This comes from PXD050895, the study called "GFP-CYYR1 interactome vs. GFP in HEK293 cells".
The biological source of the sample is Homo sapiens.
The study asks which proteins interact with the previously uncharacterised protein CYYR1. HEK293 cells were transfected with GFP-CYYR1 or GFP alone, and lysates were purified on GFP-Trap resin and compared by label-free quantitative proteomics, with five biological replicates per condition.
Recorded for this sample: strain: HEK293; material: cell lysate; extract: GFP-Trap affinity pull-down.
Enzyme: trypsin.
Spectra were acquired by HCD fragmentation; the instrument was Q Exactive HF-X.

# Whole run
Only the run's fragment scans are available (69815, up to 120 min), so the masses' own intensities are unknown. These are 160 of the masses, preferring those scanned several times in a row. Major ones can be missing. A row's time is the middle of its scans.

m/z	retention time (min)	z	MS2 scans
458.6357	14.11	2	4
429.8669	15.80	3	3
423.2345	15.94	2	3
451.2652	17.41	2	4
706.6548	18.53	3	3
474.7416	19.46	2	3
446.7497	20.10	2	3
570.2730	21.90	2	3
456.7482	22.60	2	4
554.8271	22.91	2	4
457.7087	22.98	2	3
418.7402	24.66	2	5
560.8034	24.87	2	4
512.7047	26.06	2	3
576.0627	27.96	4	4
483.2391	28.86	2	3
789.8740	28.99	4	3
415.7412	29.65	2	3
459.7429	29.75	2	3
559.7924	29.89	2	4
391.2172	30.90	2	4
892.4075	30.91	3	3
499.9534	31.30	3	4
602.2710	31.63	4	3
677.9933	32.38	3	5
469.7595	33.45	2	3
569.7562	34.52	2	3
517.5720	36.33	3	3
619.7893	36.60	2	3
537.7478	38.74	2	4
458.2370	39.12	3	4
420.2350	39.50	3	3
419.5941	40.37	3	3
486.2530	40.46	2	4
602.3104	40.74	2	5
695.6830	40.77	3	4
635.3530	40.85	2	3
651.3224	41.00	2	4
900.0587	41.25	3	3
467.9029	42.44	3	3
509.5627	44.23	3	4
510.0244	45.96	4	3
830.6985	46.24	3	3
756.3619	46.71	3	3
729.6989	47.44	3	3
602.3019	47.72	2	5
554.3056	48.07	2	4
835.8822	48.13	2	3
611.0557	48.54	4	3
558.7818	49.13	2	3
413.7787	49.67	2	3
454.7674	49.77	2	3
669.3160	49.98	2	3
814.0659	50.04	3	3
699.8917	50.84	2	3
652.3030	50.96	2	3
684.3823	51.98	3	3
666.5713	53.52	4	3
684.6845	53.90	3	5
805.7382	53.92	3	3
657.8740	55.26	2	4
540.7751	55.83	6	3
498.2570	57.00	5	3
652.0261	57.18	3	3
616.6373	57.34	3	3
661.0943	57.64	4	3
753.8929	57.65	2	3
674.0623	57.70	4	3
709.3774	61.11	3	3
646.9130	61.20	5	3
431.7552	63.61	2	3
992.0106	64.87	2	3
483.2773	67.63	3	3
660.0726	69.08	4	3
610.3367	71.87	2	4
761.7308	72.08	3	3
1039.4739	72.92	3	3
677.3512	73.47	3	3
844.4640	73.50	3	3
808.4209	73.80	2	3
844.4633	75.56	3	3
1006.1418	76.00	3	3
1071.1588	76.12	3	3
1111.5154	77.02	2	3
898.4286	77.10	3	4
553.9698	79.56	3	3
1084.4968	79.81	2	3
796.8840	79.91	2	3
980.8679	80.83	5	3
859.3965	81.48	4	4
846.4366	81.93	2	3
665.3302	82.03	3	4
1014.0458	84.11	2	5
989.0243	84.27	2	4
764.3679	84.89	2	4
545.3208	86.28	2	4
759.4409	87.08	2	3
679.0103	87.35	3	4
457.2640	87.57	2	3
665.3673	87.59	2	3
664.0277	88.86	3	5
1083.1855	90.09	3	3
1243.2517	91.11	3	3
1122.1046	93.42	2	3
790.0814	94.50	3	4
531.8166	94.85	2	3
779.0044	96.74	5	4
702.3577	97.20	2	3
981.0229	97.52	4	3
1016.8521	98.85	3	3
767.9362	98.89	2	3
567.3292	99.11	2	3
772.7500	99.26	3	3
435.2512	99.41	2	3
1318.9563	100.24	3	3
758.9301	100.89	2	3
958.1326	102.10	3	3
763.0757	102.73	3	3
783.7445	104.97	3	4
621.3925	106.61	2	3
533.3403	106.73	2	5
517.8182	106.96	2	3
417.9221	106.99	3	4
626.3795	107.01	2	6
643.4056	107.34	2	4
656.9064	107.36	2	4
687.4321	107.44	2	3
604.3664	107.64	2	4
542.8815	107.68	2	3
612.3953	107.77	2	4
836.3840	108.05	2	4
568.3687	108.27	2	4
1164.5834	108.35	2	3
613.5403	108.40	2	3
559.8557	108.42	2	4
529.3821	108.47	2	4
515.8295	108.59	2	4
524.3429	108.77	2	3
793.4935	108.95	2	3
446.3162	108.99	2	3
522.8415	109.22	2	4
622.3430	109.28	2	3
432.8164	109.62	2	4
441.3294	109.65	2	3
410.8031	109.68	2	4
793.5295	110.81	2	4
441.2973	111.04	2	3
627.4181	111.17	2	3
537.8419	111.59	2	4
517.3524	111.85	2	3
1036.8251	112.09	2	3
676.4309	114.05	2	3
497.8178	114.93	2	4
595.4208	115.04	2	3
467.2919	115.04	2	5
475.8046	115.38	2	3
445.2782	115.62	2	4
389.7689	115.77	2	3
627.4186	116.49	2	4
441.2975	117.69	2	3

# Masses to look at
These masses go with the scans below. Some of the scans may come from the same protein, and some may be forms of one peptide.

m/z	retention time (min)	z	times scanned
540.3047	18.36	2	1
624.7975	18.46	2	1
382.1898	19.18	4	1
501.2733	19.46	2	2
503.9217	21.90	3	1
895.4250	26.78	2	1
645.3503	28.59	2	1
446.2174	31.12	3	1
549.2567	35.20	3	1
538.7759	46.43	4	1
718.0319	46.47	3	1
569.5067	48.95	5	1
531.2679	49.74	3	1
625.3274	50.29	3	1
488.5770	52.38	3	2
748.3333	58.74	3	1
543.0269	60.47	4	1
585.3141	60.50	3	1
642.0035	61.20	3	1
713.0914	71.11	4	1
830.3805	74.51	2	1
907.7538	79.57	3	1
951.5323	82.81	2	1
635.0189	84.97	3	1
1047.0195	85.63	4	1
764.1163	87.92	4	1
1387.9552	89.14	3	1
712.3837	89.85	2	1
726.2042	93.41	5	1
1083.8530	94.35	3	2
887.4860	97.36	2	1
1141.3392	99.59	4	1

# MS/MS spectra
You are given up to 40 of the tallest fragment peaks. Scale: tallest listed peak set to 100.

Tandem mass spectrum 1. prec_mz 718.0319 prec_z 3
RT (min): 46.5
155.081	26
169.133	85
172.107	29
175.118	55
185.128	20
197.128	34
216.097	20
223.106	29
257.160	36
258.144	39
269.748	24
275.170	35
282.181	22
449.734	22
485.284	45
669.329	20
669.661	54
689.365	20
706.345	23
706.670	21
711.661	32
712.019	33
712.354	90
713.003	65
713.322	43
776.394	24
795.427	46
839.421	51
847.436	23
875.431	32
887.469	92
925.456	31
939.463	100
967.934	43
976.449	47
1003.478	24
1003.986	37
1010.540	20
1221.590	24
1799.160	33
Best candidate: RVFSWGFGGYGRLGHAEQK (0.90)
Peak annotations:
257.160	y2-H2O
258.144	y2-NH3
275.170	y2
669.329	y6
712.019	precursor-H2O^3
712.354	precursor-NH3^3
839.421	b15^2
875.431	y16^2
939.463	b17^2
1003.478	b18^2
1003.986	b18^2+i

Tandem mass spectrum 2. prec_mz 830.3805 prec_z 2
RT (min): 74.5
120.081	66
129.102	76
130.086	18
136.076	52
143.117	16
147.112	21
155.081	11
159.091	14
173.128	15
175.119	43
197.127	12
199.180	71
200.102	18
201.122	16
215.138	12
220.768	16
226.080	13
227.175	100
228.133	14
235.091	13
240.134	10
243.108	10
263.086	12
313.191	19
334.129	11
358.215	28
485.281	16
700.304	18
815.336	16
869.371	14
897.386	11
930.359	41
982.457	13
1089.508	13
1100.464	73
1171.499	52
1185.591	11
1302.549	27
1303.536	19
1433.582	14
Best candidate: LLMMAGIDDCYTSAR (0.99)
Peak annotations:
136.076	immonium Y
175.119	y1
199.180	a2
227.175	b2
235.091	internal-MM-CO
263.086	internal-MM
358.215	b3
700.304	y6
815.336	y7
930.359	y8
1100.464	y10
1171.499	y11
1302.549	y12
1433.582	y13

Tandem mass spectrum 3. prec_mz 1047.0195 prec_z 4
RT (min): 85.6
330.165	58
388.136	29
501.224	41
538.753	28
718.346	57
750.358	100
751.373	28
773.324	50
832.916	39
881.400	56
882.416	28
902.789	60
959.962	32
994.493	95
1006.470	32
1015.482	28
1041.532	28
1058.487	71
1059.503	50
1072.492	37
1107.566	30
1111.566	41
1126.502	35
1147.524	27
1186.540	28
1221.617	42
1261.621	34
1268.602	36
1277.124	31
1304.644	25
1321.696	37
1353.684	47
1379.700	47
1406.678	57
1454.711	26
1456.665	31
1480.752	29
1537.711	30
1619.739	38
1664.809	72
Best candidate: RNGTGINPYCALIEEAYGLDKIEFLQSHENQEIYQK as its M+1 isotope (0.25)
Peak annotations:
538.753	b10^2
750.358	y12-NH3^2
1058.487	b10-H2O
1147.524	b11
1268.602	y21-NH3^2
1277.124	y21^2

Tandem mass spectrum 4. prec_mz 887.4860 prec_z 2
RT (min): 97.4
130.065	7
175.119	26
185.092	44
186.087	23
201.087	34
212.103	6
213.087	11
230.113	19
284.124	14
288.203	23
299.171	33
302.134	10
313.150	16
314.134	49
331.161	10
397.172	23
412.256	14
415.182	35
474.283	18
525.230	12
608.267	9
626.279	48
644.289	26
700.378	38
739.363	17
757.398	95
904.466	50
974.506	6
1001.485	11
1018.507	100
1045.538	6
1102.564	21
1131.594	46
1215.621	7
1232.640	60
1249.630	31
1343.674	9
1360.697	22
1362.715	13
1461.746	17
Best candidate: GQLLIFGATNWDLIGR (0.99)
Peak annotations:
175.119	y1
186.087	b2
299.171	b3
412.256	b4
974.506	y8
1045.538	y9
1102.564	y10
1249.630	y11
1362.715	y12

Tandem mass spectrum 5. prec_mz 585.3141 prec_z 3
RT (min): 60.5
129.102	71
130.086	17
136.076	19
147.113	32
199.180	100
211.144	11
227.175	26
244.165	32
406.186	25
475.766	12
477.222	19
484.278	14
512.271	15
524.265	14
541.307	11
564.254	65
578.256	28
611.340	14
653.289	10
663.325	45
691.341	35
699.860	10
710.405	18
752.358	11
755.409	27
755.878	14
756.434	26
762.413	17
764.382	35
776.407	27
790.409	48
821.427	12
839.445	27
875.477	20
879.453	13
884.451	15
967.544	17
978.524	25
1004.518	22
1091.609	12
Best candidate: LIEGLSHEVIVSAACGR (0.99)
Peak annotations:
199.180	a2
227.175	b2
406.186	y4
477.222	y5
564.254	y6
663.325	y7
691.341	y14-NH3^2
699.860	y14^2
764.382	y15^2
776.407	y8
790.409	b16^2
875.477	y9
879.453	b8
978.524	b9
1004.518	y10
1091.609	b10

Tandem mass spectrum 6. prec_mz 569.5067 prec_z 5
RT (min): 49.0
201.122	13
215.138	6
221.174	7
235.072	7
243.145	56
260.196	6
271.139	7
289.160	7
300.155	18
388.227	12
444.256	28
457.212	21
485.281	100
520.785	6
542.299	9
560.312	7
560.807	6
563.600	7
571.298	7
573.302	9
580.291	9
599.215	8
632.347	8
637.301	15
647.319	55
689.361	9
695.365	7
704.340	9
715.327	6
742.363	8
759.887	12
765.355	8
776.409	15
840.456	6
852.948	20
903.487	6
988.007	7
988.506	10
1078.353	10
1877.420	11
Best candidate: RGDQLLSVNGVSVEGEHHEKAVELLK (0.90)
Peak annotations:
260.196	y2
457.212	b4
520.785	b10^2
695.365	y12^2
759.887	y13^2
852.948	y15^2
988.007	y18^2
988.506	y18^2+i

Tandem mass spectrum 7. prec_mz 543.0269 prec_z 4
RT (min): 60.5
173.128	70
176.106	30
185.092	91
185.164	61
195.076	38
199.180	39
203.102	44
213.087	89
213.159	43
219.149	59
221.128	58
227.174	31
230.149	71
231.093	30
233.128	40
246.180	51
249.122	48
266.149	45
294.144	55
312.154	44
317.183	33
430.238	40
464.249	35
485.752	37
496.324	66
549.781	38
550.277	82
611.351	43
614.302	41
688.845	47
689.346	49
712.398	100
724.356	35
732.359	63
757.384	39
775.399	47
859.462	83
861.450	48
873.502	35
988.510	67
Best candidate: ETVFTKSPYQEFTDHLVK (0.90)
Peak annotations:
185.092	internal-SP
185.164	internal-LV-CO
203.102	a2
213.087	b2-H2O
213.159	internal-LV
221.128	internal-FT-CO
230.149	internal-TK
246.180	y2
249.122	internal-FT
312.154	b3-H2O
317.183	internal-TKS
430.238	y7^2
464.249	internal-FTKS
485.752	y8-H2O^2
496.324	y4
549.781	y9-H2O^2
550.277	y9-NH3^2
611.351	y5
688.845	y11^2
689.346	b6-NH3
712.398	y6
732.359	y12^2
775.399	b7-H2O
859.462	y7
988.510	y8

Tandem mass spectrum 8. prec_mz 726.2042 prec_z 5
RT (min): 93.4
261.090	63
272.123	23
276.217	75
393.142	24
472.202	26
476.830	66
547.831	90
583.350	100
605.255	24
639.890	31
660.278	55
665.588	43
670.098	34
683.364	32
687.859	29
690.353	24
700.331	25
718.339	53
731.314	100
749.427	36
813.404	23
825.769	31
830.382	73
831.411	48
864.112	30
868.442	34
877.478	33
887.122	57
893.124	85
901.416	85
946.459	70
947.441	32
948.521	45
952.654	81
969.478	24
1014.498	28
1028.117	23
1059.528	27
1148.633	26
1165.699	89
Best candidate: TIHFPSGQTLDVFEAAELYQKEGIPLIILAGKK (0.60)
Peak annotations:
476.830	y9^2
813.404	b15-H2O^2
868.442	b8
952.654	y9
969.478	b9
1028.117	y19^2

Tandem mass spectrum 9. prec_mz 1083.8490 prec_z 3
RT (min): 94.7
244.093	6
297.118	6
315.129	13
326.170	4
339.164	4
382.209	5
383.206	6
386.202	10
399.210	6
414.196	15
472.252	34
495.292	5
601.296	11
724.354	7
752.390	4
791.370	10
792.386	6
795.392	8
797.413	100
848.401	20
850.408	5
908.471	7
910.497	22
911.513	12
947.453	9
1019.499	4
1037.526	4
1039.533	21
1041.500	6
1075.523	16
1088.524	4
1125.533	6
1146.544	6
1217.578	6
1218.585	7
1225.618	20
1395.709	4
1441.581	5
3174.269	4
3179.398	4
Best candidate: EGGAVPAAAALGAEADDDSADGLWELPVEPAER (0.90)
Peak annotations:
244.093	b3
297.118	b4-H2O
315.129	b4
326.170	internal-PVE
382.209	internal-PAAAA
386.202	a5
399.210	y7^2
414.196	b5
472.252	y4
495.292	internal-PAAAAL
601.296	y5
724.354	b9
795.392	b10
797.413	y7
908.471	b11
910.497	y8
1039.533	y9
1225.618	y10
1395.709	y12

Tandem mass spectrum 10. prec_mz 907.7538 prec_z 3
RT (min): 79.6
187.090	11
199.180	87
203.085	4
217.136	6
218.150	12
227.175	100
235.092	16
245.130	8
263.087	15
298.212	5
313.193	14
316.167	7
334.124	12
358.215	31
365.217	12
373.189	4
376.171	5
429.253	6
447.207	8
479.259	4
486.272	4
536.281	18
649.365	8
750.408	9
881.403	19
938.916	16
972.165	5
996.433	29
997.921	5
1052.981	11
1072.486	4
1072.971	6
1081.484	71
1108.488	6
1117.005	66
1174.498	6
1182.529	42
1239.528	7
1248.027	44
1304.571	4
Best candidate: LLMM(ox)AGID(-h2o)DCYTSARGCTATLGNFAK (0.10); LLMM(ox)AGIDD(-h2o)CYTSARGCTATLGNFAK (0.10); LLMM(ox)AGIDDCYTS(-h2o)ARGCTATLGNFAK (0.05); LLMM(ox)AGIDDCYT(-h2o)SARGCTATLGNFAK (0.05)
Localization is not certain.
Peak annotations for the leading candidate:
199.180	a2
217.136	internal-LM-CO
218.150	y2
227.175	b2
245.130	internal-LM
358.215	b3
365.217	y3
479.259	y4
536.281	y5
649.365	y6
750.408	y7
1182.529	y23^2
1239.528	y24-NH3^2
1304.571	y25^2

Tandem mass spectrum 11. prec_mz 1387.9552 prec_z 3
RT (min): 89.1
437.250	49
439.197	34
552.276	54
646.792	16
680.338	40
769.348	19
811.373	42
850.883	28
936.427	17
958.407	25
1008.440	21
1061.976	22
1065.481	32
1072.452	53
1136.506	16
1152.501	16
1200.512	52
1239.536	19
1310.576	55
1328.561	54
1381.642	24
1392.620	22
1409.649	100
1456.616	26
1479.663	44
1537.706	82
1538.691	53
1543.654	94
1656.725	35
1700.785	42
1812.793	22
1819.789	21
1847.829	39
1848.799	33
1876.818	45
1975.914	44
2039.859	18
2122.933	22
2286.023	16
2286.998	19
Best candidate: SVFSERTEESSAVQYFQFYGYLSQQQNM(ox)MQDYVR (0.95)
Peak annotations:
437.250	y3
439.197	internal-QYF
552.276	y4
646.792	b12-H2O^2
680.338	y5
769.348	b14^2
811.373	y6
850.883	b15^2
936.427	b8
958.407	y7
1061.976	b18^2
1065.481	b9
1072.452	y8
1136.506	y9-CH4SO
1152.501	b10
1200.512	y9
1239.536	b11
1310.576	b12
1328.561	y10
1381.642	a13
1392.620	b13-NH3
1409.649	b13
1456.616	y11
1479.663	y12-CH4SO
1537.706	b14
1543.654	y12
1656.725	y13
1700.785	b15
1819.789	y14
1847.829	b16
1876.818	y15
1975.914	b17
2039.859	y16
2122.933	b18
2286.023	b19

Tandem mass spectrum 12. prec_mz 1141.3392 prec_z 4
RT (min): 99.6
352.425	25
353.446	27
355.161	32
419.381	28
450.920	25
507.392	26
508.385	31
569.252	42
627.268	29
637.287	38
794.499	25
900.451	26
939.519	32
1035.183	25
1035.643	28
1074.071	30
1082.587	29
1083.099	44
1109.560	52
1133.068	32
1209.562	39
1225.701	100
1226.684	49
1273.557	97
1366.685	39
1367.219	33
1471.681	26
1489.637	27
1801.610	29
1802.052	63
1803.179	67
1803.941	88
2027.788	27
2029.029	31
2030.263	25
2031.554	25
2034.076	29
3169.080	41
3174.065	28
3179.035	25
Best candidate: SNNLTDRIVVIPGKVEEVSLPEQVDIIISEPMGYM(ox)LFNER as its M+2 isotope (0.25); SNNLTDRIVVIPGKVEEVSLPEQVDIIISEPM(ox)GYMLFNER as its M+2 isotope (0.20); SNN(deam)LTDRIVVIPGKVEEVSLPEQVDIIISEPM(ox)GYMLFNER as its M+1 isotope (0.05); SN(deam)NLTDRIVVIPGKVEEVSLPEQVDIIISEPM(ox)GYMLFNER as its M+1 isotope (0.05)
Peak annotations for the leading candidate:
355.161	internal-PEQ
569.252	internal-PEQVD
627.268	b6-H2O
637.287	y10^2
1074.071	b20-NH3^2
1082.587	b20^2
1209.562	y10-CH4SO
1225.701	b11
1273.557	y10
1489.637	y12
2034.076	b19-NH3

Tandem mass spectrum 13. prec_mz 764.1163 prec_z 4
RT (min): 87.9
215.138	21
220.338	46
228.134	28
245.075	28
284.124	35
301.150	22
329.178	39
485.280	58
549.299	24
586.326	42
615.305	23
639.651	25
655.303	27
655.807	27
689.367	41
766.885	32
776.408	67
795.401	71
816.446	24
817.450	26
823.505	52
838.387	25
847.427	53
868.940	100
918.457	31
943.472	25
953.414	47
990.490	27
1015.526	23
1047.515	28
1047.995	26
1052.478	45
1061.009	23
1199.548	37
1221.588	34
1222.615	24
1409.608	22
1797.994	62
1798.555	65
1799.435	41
Best candidate: (ac)-ASTGSQASDIDEIFGFFNDGEPPTKKPR (0.60)
Peak annotations:
284.124	b3-H2O
766.885	y13^2
795.401	y14^2
823.505	y7
868.940	y15^2
1047.515	y18^2

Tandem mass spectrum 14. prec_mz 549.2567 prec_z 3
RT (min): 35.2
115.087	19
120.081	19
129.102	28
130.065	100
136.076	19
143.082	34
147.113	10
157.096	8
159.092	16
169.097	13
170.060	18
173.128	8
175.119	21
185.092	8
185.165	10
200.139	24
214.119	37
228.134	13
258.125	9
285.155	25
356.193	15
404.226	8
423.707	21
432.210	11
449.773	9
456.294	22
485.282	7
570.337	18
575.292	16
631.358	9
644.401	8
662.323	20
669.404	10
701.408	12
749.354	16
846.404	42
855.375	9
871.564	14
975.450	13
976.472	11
Best candidate: AAAAAWEEPSSGNGTAR (0.99)
Peak annotations:
115.087	a2
143.082	b2
157.096	internal-PS-CO
159.092	immonium W
175.119	y1
185.092	internal-PS
214.119	b3
258.125	internal-AW
285.155	b4
356.193	b5
404.226	y4
423.707	y9^2
575.292	y6
662.323	y7
749.354	y8
846.404	y9
975.450	y10

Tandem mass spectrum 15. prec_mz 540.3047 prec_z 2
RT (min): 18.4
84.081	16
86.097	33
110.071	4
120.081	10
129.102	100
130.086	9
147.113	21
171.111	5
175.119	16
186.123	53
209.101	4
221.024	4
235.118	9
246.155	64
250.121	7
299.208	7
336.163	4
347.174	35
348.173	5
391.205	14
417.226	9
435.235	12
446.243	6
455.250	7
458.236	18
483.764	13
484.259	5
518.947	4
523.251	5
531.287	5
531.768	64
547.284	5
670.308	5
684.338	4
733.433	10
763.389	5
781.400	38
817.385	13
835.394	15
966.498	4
Best candidate: IGKPHTVPCK (0.99)
Peak annotations:
84.081	immonium K-NH3
86.097	immonium L/I
110.071	immonium H
129.102	y1-H2O
130.086	y1-NH3
147.113	y1
171.111	b2
250.121	y2
299.208	b3
347.174	y3
391.205	y7^2
435.235	internal-PHTV
446.243	y4
455.250	y8^2
483.764	y9^2
547.284	y5
684.338	y6
733.433	b7
763.389	y7-H2O
781.400	y7

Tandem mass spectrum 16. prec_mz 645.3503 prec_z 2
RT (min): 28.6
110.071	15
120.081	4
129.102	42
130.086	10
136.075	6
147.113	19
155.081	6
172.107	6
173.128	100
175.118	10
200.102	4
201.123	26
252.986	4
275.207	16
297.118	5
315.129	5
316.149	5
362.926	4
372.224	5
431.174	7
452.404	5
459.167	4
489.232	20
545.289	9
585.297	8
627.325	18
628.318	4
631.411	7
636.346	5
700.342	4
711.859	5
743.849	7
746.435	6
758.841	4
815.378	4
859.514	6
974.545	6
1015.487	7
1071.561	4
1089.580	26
Best candidate: TVHGPDAHVTKK (0.75)
Peak annotations:
110.071	immonium H
129.102	y1-H2O
130.086	y1-NH3
147.113	y1
155.081	internal-GP
173.128	a2
201.123	b2
275.207	y2
545.289	y10^2
636.346	precursor-H2O^2
815.378	b8
1015.487	b10
1071.561	y10-H2O
1089.580	y10

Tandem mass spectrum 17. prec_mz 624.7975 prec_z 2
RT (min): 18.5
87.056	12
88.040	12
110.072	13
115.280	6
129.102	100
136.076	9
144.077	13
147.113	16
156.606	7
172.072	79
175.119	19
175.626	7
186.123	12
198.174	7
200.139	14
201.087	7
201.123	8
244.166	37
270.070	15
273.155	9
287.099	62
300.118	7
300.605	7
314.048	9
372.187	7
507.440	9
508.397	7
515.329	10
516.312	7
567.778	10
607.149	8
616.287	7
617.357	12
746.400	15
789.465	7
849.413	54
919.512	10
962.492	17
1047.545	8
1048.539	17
Best candidate: NGDICETSGKPK (0.99)
Peak annotations:
87.056	a1
88.040	immonium D
129.102	y1-H2O
144.077	a2
147.113	y1
172.072	b2
186.123	internal-GK
244.166	y2
270.070	b3-NH3
273.155	internal-SGK
287.099	b3
516.312	y5
567.778	y11^2
616.287	precursor-NH3^2
617.357	y6
746.400	y7
849.413	y8
962.492	y9

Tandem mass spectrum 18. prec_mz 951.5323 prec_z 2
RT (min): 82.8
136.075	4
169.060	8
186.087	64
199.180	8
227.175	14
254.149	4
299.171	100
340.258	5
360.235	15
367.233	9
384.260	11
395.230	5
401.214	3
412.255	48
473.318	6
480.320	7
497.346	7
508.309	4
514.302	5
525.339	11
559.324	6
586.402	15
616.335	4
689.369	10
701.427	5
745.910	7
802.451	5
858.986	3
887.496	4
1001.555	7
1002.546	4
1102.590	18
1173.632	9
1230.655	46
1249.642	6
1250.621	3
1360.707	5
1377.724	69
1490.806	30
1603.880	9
Relative to scan 4, the neutral mass is about 128.09 Da heavier. The peaks in common include that scan's b2, b3 and b4. Moved by the same mass: that scan's y8 to 1102.590 (y9 here), y9 to 1173.632 (y10 here), y10 to 1230.655 (y11 here), y11 to 1377.724 (y12 here), y12 to 1490.806 (y13 here).
Best candidate: GQLLIFGATNWDLIGRK (0.99)
Peak annotations:
169.060	b2-NH3
186.087	b2
199.180	internal-LL-CO
227.175	internal-LL
299.171	b3
340.258	internal-LLI
360.235	y3
384.260	a4
395.230	b4-NH3
412.255	b4
473.318	y4
497.346	a5
508.309	b5-NH3
525.339	b5
586.402	y5
689.369	y12^2
701.427	y6
745.910	y13^2
802.451	y14^2
858.986	y15^2
1001.555	y8
1102.590	y9
1173.632	y10
1230.655	y11
1360.707	y12-NH3
1377.724	y12
1490.806	y13
1603.880	y14

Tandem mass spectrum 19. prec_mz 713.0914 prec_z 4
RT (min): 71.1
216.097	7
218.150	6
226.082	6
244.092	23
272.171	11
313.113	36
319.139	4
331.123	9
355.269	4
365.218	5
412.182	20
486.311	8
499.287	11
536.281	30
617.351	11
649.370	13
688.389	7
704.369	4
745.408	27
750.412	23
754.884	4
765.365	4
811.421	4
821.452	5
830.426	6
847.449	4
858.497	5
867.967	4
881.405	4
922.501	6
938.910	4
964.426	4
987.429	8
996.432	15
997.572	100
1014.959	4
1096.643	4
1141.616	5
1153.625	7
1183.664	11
Best candidate: KLLMM(ox)AGIDDCYTS(-h2o)ARGCTATLGNFAK (0.10); KLLMM(ox)AGID(-h2o)DCYTSARGCTATLGNFAK (0.10); KLLMM(ox)AGIDD(-h2o)CYTSARGCTATLGNFAK (0.10); KLLMM(ox)AGIDDCYT(-h2o)SARGCTATLGNFAK (0.10)
Localization is not certain.
Peak annotations for the leading candidate:
218.150	y2
319.139	internal-GNF
355.269	b3
365.218	y3
486.311	b4
536.281	y5
649.370	y6
750.412	y7
821.452	y8
922.501	y9
964.426	b18^2
1014.959	b19^2

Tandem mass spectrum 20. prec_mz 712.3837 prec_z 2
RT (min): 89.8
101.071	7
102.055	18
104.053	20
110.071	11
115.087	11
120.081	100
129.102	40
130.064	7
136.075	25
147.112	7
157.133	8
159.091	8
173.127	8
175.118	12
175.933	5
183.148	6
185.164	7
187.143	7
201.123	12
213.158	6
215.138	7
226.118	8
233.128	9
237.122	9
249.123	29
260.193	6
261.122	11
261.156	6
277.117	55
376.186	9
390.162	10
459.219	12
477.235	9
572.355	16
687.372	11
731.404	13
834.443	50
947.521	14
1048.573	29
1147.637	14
Best candidate: FEVTIFDLGGGIR (0.99)
Peak annotations:
102.055	immonium E
120.081	immonium F
173.127	internal-VT-CO
175.118	y1
187.143	internal-TI-CO
201.123	internal-VT
215.138	internal-TI
249.123	a2
261.156	internal-IF
277.117	b2
376.186	b3
459.219	b4-H2O
477.235	b4
572.355	y6
687.372	y7
834.443	y8
947.521	y9
1048.573	y10
1147.637	y11

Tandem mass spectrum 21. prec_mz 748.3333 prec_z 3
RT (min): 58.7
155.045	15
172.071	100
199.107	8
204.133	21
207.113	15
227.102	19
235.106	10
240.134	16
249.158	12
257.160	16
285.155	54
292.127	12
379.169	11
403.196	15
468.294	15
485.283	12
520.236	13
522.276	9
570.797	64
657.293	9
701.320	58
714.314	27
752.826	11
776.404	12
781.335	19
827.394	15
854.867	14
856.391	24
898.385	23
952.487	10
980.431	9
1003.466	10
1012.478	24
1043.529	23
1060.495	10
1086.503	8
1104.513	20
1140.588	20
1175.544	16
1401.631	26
Best candidate: GNLYSFGCPEYGQLGHNSDGK (0.99)
Peak annotations:
155.045	b2-NH3
172.071	b2
199.107	internal-PE-CO
204.133	y2
207.113	internal-SF-CO
227.102	internal-PE
235.106	internal-SF
257.160	a3
285.155	b3
292.127	internal-SFG
520.236	y5
657.293	y6
701.320	y13^2
714.314	y7
752.826	y14^2
781.335	y15^2
827.394	y8
854.867	y16^2
898.385	y17^2
1012.478	y10
1175.544	y11
1401.631	y13
Probable co-eluting peptide: AAREECPVFTPPGGETLDQVK, charge 3, m/z 748.70; its peaks: b8 856.391, b9 1003.466, y10 1043.529, b10 1104.513, y11 1140.588

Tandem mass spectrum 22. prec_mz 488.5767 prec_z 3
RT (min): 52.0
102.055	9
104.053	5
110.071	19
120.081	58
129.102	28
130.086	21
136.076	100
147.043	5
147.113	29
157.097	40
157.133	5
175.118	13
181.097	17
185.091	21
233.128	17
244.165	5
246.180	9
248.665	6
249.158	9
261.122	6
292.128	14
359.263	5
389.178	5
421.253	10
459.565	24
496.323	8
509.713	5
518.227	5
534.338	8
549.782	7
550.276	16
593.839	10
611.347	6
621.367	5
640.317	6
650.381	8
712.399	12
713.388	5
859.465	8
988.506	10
Against scan 7, this peptide measures about 705.37 Da lighter. The peaks in common include that scan's y2, y4, y5, y6, y7 and y8.
Best candidate: SPYQEFTDHLVK (0.99)
Peak annotations:
102.055	immonium E
110.071	immonium H
120.081	immonium F
129.102	y1-H2O
130.086	y1-NH3
136.076	immonium Y
147.113	y1
157.097	a2
185.091	b2
233.128	internal-PY-CO
246.180	y2
248.665	y4^2
261.122	internal-PY
292.128	internal-YQ
359.263	y3
389.178	internal-PYQ
459.565	y11^3
496.323	y4
549.782	y9-H2O^2
550.276	y9-NH3^2
611.347	y5
640.317	y10^2
712.399	y6
859.465	y7
988.506	y8

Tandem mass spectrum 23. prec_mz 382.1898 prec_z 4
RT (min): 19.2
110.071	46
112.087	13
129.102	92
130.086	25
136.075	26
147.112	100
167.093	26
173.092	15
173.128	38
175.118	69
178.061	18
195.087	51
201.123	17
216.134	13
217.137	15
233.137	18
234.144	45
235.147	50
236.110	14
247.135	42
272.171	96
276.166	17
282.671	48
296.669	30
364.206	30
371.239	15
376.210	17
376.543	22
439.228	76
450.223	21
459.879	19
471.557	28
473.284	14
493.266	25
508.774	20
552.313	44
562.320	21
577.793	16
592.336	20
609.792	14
Best candidate: LGHAEQKDEM(ox)VPR (0.90)
Peak annotations:
110.071	immonium H
112.087	immonium R-NH3
175.118	y1
272.171	y2
371.239	y3
471.557	y12^3
577.793	y10-CH4SO^2
609.792	y10^2

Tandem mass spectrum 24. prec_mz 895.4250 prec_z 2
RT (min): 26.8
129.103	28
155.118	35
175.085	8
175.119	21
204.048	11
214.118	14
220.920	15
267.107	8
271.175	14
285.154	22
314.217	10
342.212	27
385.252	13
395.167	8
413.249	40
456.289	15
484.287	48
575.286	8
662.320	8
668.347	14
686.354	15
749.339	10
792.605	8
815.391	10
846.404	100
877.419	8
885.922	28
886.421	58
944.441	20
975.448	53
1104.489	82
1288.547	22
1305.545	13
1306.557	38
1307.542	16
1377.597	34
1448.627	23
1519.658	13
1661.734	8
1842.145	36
Relative to scan 14, the neutral mass is about 144.09 Da heavier. Shared peaks include that scan's y1, y6, y7, y8, y9 and y10.
Best candidate: KAAAAAW(ox)EEPSSGNGTAR (0.90)
Peak annotations:
175.119	y1
214.118	internal-AAA
271.175	b3
285.154	internal-AAAA
314.217	a4
342.212	b4
385.252	a5
413.249	b5
456.289	a6
484.287	b6
575.286	y6
662.320	y7
668.347	b7-H2O
686.354	b7
749.339	y8
815.391	b8
846.404	y9
886.421	precursor-H2O^2
944.441	b9
975.448	y10
1104.489	y11
1288.547	y12-H2O
1306.557	y12
1377.597	y13
1448.627	y14
1519.658	y15
1661.734	y17

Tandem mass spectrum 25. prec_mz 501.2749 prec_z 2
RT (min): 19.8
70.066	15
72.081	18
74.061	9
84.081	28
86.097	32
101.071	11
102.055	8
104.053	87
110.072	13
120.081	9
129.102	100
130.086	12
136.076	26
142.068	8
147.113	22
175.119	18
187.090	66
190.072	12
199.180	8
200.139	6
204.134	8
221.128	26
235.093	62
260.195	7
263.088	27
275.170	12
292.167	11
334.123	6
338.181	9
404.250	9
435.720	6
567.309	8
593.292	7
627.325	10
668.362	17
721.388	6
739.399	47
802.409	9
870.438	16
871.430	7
Best candidate: KALNAEEAR (0.90)
Peak annotations:
84.081	immonium K-NH3
86.097	immonium L/I
102.055	immonium E
175.119	y1
200.139	b2
802.409	y7

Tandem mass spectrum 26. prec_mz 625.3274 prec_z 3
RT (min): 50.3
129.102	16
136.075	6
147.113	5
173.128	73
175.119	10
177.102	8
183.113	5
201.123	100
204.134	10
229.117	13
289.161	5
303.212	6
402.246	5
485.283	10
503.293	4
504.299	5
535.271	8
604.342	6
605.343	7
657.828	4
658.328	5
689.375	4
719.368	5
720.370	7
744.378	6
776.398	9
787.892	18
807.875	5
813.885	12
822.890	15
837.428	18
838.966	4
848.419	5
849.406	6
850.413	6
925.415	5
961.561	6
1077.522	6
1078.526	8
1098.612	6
Best candidate: TVVSGSCAAHSLLITTEGK (0.90)
Peak annotations:
129.102	y1-H2O
147.113	y1
173.128	a2
183.113	b2-H2O
201.123	b2
204.134	y2
535.271	y5
744.378	y15^2
787.892	y16^2
837.428	y17^2
961.561	y9
1098.612	y10

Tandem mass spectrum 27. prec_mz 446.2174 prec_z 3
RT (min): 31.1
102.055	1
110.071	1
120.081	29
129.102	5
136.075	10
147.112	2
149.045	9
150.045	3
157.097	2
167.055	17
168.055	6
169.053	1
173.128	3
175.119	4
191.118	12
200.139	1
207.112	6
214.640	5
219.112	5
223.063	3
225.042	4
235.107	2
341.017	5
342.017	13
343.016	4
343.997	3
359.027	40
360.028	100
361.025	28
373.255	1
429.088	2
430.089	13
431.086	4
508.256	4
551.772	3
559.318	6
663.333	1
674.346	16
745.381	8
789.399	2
Best candidate: AYSPEDLEERK (0.90)
Peak annotations:
102.055	immonium E
129.102	y1-H2O
136.075	immonium Y
147.112	y1
207.112	a2
235.107	b2
508.256	y8^2
551.772	y9^2
789.399	y6
Probable co-eluting peptide: FADGEVVR, charge 2, m/z 446.73; its peaks: y1 175.119, b2 219.112, y3 373.255, y5 559.318, y6 674.346, y7 745.381

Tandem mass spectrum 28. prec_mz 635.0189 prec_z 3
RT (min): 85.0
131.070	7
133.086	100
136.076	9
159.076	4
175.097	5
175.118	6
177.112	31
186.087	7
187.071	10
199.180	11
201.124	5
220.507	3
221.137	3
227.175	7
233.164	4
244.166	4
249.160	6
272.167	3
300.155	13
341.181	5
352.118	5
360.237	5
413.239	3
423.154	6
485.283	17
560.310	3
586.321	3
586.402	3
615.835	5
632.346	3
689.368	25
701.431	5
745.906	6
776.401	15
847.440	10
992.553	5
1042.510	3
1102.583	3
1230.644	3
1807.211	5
Compared with scan 18, this peptide measures about 0.98 Da heavier. The peaks in common include that scan's y3, y5, y6, y9, y11, y12^2 and y13^2. Moved by the same mass: that scan's b2 to 187.071, b3 to 300.155, b4 to 413.239.
Best candidate: GQ(deam)LLIFGATNWDLIGRK (0.95)
Peak annotations:
159.076	a2
187.071	b2
300.155	b3
360.237	y3
413.239	b4
586.402	y5
615.835	y11^2
689.368	y12^2
701.431	y6
745.906	y13^2
1102.583	y9
1230.644	y11

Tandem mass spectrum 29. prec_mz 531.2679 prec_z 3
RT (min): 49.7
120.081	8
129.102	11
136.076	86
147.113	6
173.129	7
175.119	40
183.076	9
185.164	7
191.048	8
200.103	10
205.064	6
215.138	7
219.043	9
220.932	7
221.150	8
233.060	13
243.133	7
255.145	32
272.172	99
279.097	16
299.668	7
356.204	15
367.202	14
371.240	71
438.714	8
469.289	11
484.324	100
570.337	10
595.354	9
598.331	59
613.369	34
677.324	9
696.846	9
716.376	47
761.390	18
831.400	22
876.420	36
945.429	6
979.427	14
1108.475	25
Best candidate: AQRIEYDCELVPR (0.99)
Peak annotations:
136.076	immonium Y
175.119	y1
183.076	b2-NH3
191.048	internal-DC-CO
200.103	b2
205.064	internal-CE-CO
215.138	internal-IE-CO
219.043	internal-DC
233.060	internal-CE
243.133	internal-IE
255.145	y2-NH3
272.172	y2
279.097	internal-YD
299.668	b5^2
356.204	b3
371.240	y3
438.714	b7^2
469.289	b4
484.324	y4
570.337	a5
595.354	y5-H2O
598.331	b5
613.369	y5
696.846	y11^2
716.376	y6
761.390	b6
831.400	y7
876.420	b7
979.427	b8
1108.475	b9

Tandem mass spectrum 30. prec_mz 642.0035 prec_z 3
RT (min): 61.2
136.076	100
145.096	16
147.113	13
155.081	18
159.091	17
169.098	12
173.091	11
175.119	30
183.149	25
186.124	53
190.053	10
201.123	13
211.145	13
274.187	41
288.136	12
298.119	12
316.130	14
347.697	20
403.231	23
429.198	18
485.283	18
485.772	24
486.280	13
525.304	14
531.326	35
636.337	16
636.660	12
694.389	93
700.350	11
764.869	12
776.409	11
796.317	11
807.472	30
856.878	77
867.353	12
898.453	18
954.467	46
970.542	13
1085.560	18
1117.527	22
Best candidate: KGPLEWQDYIYKEVR (0.99)
Peak annotations:
136.076	immonium Y
155.081	internal-GP
159.091	immonium W
169.098	b2-NH3
175.119	y1
183.149	internal-PL-CO
186.124	b2
211.145	internal-PL
274.187	y2
288.136	internal-EW-CO
298.119	internal-EW-H2O
316.130	internal-EW
347.697	y5^2
403.231	y3
485.772	y7^2
525.304	b5
531.326	y4
694.389	y5
700.350	y10^2
764.869	y11^2
807.472	y6
898.453	y14^2
954.467	b8
970.542	y7
1085.560	y8
1117.527	b9

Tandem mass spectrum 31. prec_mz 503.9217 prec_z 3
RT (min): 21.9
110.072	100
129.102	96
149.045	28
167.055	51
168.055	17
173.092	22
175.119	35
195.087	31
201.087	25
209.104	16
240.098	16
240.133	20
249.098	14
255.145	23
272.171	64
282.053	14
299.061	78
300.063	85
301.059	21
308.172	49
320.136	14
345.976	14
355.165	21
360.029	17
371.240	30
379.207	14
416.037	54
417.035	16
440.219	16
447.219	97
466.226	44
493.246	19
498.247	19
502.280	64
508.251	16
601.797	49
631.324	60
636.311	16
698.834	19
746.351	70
Relative to scan 23, the neutral mass is about 15.99 Da lighter. The peaks in common include scan 23's y1, y2 and y3. Moved by the same mass, divided by the ion's charge: scan 23's y10^2 to 601.797, y12^3 to 466.226.
Best candidate: LGHAEQKDEMVPR (0.99)
Peak annotations:
110.072	immonium H
173.092	internal-AE-CO
175.119	y1
195.087	internal-GH
201.087	internal-AE
209.104	internal-HA
255.145	y2-NH3
272.171	y2
308.172	b3
371.240	y3
379.207	b4
440.219	b8^2
447.219	y11^3
466.226	y12^3
493.246	y8-NH3^2
498.247	precursor-NH3^3
502.280	y4
508.251	b5
601.797	y10^2
631.324	y5
636.311	b6
698.834	y12^2
746.351	y6

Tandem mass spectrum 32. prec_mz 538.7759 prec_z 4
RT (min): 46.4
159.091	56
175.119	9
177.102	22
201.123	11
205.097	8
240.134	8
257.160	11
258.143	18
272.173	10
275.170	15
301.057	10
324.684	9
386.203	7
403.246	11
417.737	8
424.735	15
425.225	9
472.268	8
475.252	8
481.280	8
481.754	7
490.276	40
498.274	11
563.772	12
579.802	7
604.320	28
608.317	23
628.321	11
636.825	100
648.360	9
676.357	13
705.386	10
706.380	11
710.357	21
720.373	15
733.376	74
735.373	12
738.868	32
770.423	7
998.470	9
Best candidate: RVFSWGFGGYGRLGHAEQK (0.99)
Peak annotations:
159.091	immonium W
177.102	internal-GF-CO
205.097	internal-GF
257.160	y2-H2O
258.143	y2-NH3
275.170	y2
386.203	y3-H2O
403.246	b3
472.268	b4-H2O
475.252	y4
490.276	b4
498.274	y9^2
579.802	y10^2
608.317	y11^2
628.321	y12-NH3^2
636.825	y12^2
648.360	a5
676.357	b5
705.386	a6
710.357	y13^2
733.376	b6
738.868	y14^2

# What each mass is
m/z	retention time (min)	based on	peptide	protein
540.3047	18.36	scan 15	IGKPHTVPCK	RPS2
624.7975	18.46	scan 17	NGDICETSGKPK	SMN1
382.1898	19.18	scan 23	LGHAEQKDEM(ox)VPR	RCC2
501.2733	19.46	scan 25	KALNAEEAR	SLU7
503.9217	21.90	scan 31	LGHAEQKDEMVPR	RCC2
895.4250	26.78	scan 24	KAAAAAW(ox)EEPSSGNGTAR	RCC2
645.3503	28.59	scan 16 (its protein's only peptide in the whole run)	TVHGPDAHVTKK (uncertain)	GLI2, if the peptide is right (rests on one peptide)
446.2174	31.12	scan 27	AYSPEDLEERK	GEMIN6
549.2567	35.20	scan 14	AAAAAWEEPSSGNGTAR	RCC2
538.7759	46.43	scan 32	RVFSWGFGGYGRLGHAEQK	RCC2
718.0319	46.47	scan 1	RVFSWGFGGYGRLGHAEQK	RCC2
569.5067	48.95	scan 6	RGDQLLSVNGVSVEGEHHEKAVELLK	LIN7C (or a close relative)
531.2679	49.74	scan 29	AQRIEYDCELVPR	RCC2
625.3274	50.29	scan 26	TVVSGSCAAHSLLITTEGK	RCC2
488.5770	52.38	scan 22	SPYQEFTDHLVK	RPS2
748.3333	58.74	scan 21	GNLYSFGCPEYGQLGHNSDGK	RCC2
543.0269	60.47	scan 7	ETVFTKSPYQEFTDHLVK	RPS2
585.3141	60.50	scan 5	LIEGLSHEVIVSAACGR	RCC2
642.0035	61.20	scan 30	KGPLEWQDYIYKEVR	GEMIN6
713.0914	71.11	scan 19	KLLMM(ox)AGIDDCYTS(-h2o)ARGCTATLGNFAK (only a guess)	RPS2, if the peptide is right
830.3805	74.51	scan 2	LLMMAGIDDCYTSAR	RPS2
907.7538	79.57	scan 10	LLMM(ox)AGID(-h2o)DCYTSARGCTATLGNFAK (only a guess)	RPS2, if the peptide is right
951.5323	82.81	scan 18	GQLLIFGATNWDLIGRK	RCC2
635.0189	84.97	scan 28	GQ(deam)LLIFGATNWDLIGRK	RCC2
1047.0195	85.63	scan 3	RNGTGINPYCALIEEAYGLDKIEFLQSHENQEIYQK as its M+1 isotope (only a guess)	KPNA1, if the peptide is right
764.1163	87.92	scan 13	(ac)-ASTGSQASDIDEIFGFFNDGEPPTKKPR (uncertain)	FAM118B, if the peptide is right
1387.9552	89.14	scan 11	SVFSERTEESSAVQYFQFYGYLSQQQNM(ox)MQDYVR	CARM1
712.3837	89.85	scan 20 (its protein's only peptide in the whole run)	FEVTIFDLGGGIR	ARL13B (rests on one peptide)
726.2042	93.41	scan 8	TIHFPSGQTLDVFEAAELYQKEGIPLIILAGKK (uncertain)	IREB2, if the peptide is right
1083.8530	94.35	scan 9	EGGAVPAAAALGAEADDDSADGLWELPVEPAER	DTWD2
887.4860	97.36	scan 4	GQLLIFGATNWDLIGR	RCC2
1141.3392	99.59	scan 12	SNNLTDRIVVIPGKVEEVSLPEQVDIIISEPMGYM(ox)LFNER as its M+2 isotope (only a guess)	CARM1, if the peptide is right

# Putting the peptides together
- Scans 1, 4, 5, 14, 18, 21, 23, 24, 26, 28, 29, 31 and 32: 10 peptides of Protein RCC2 (RCC2, Q9P258). These scans cover residues 5-22, 104-120, 152-170, 195-211, 273-293, 298-310 and 350-374 of its 522 residues.
- Scans 2, 7, 15 and 22: 4 peptides of Small ribosomal subunit protein uS5 (RPS2, P15880). These scans cover residues 174-183, 213-227 and 258-275 of its 293 residues. Scans 10 and 19 may belong here too.
- Scans 27 and 30: 2 peptides of Gem-associated protein 6 (GEMIN6, Q8WXD5). These scans cover residues 7-21 and 93-103 of its 167 residues.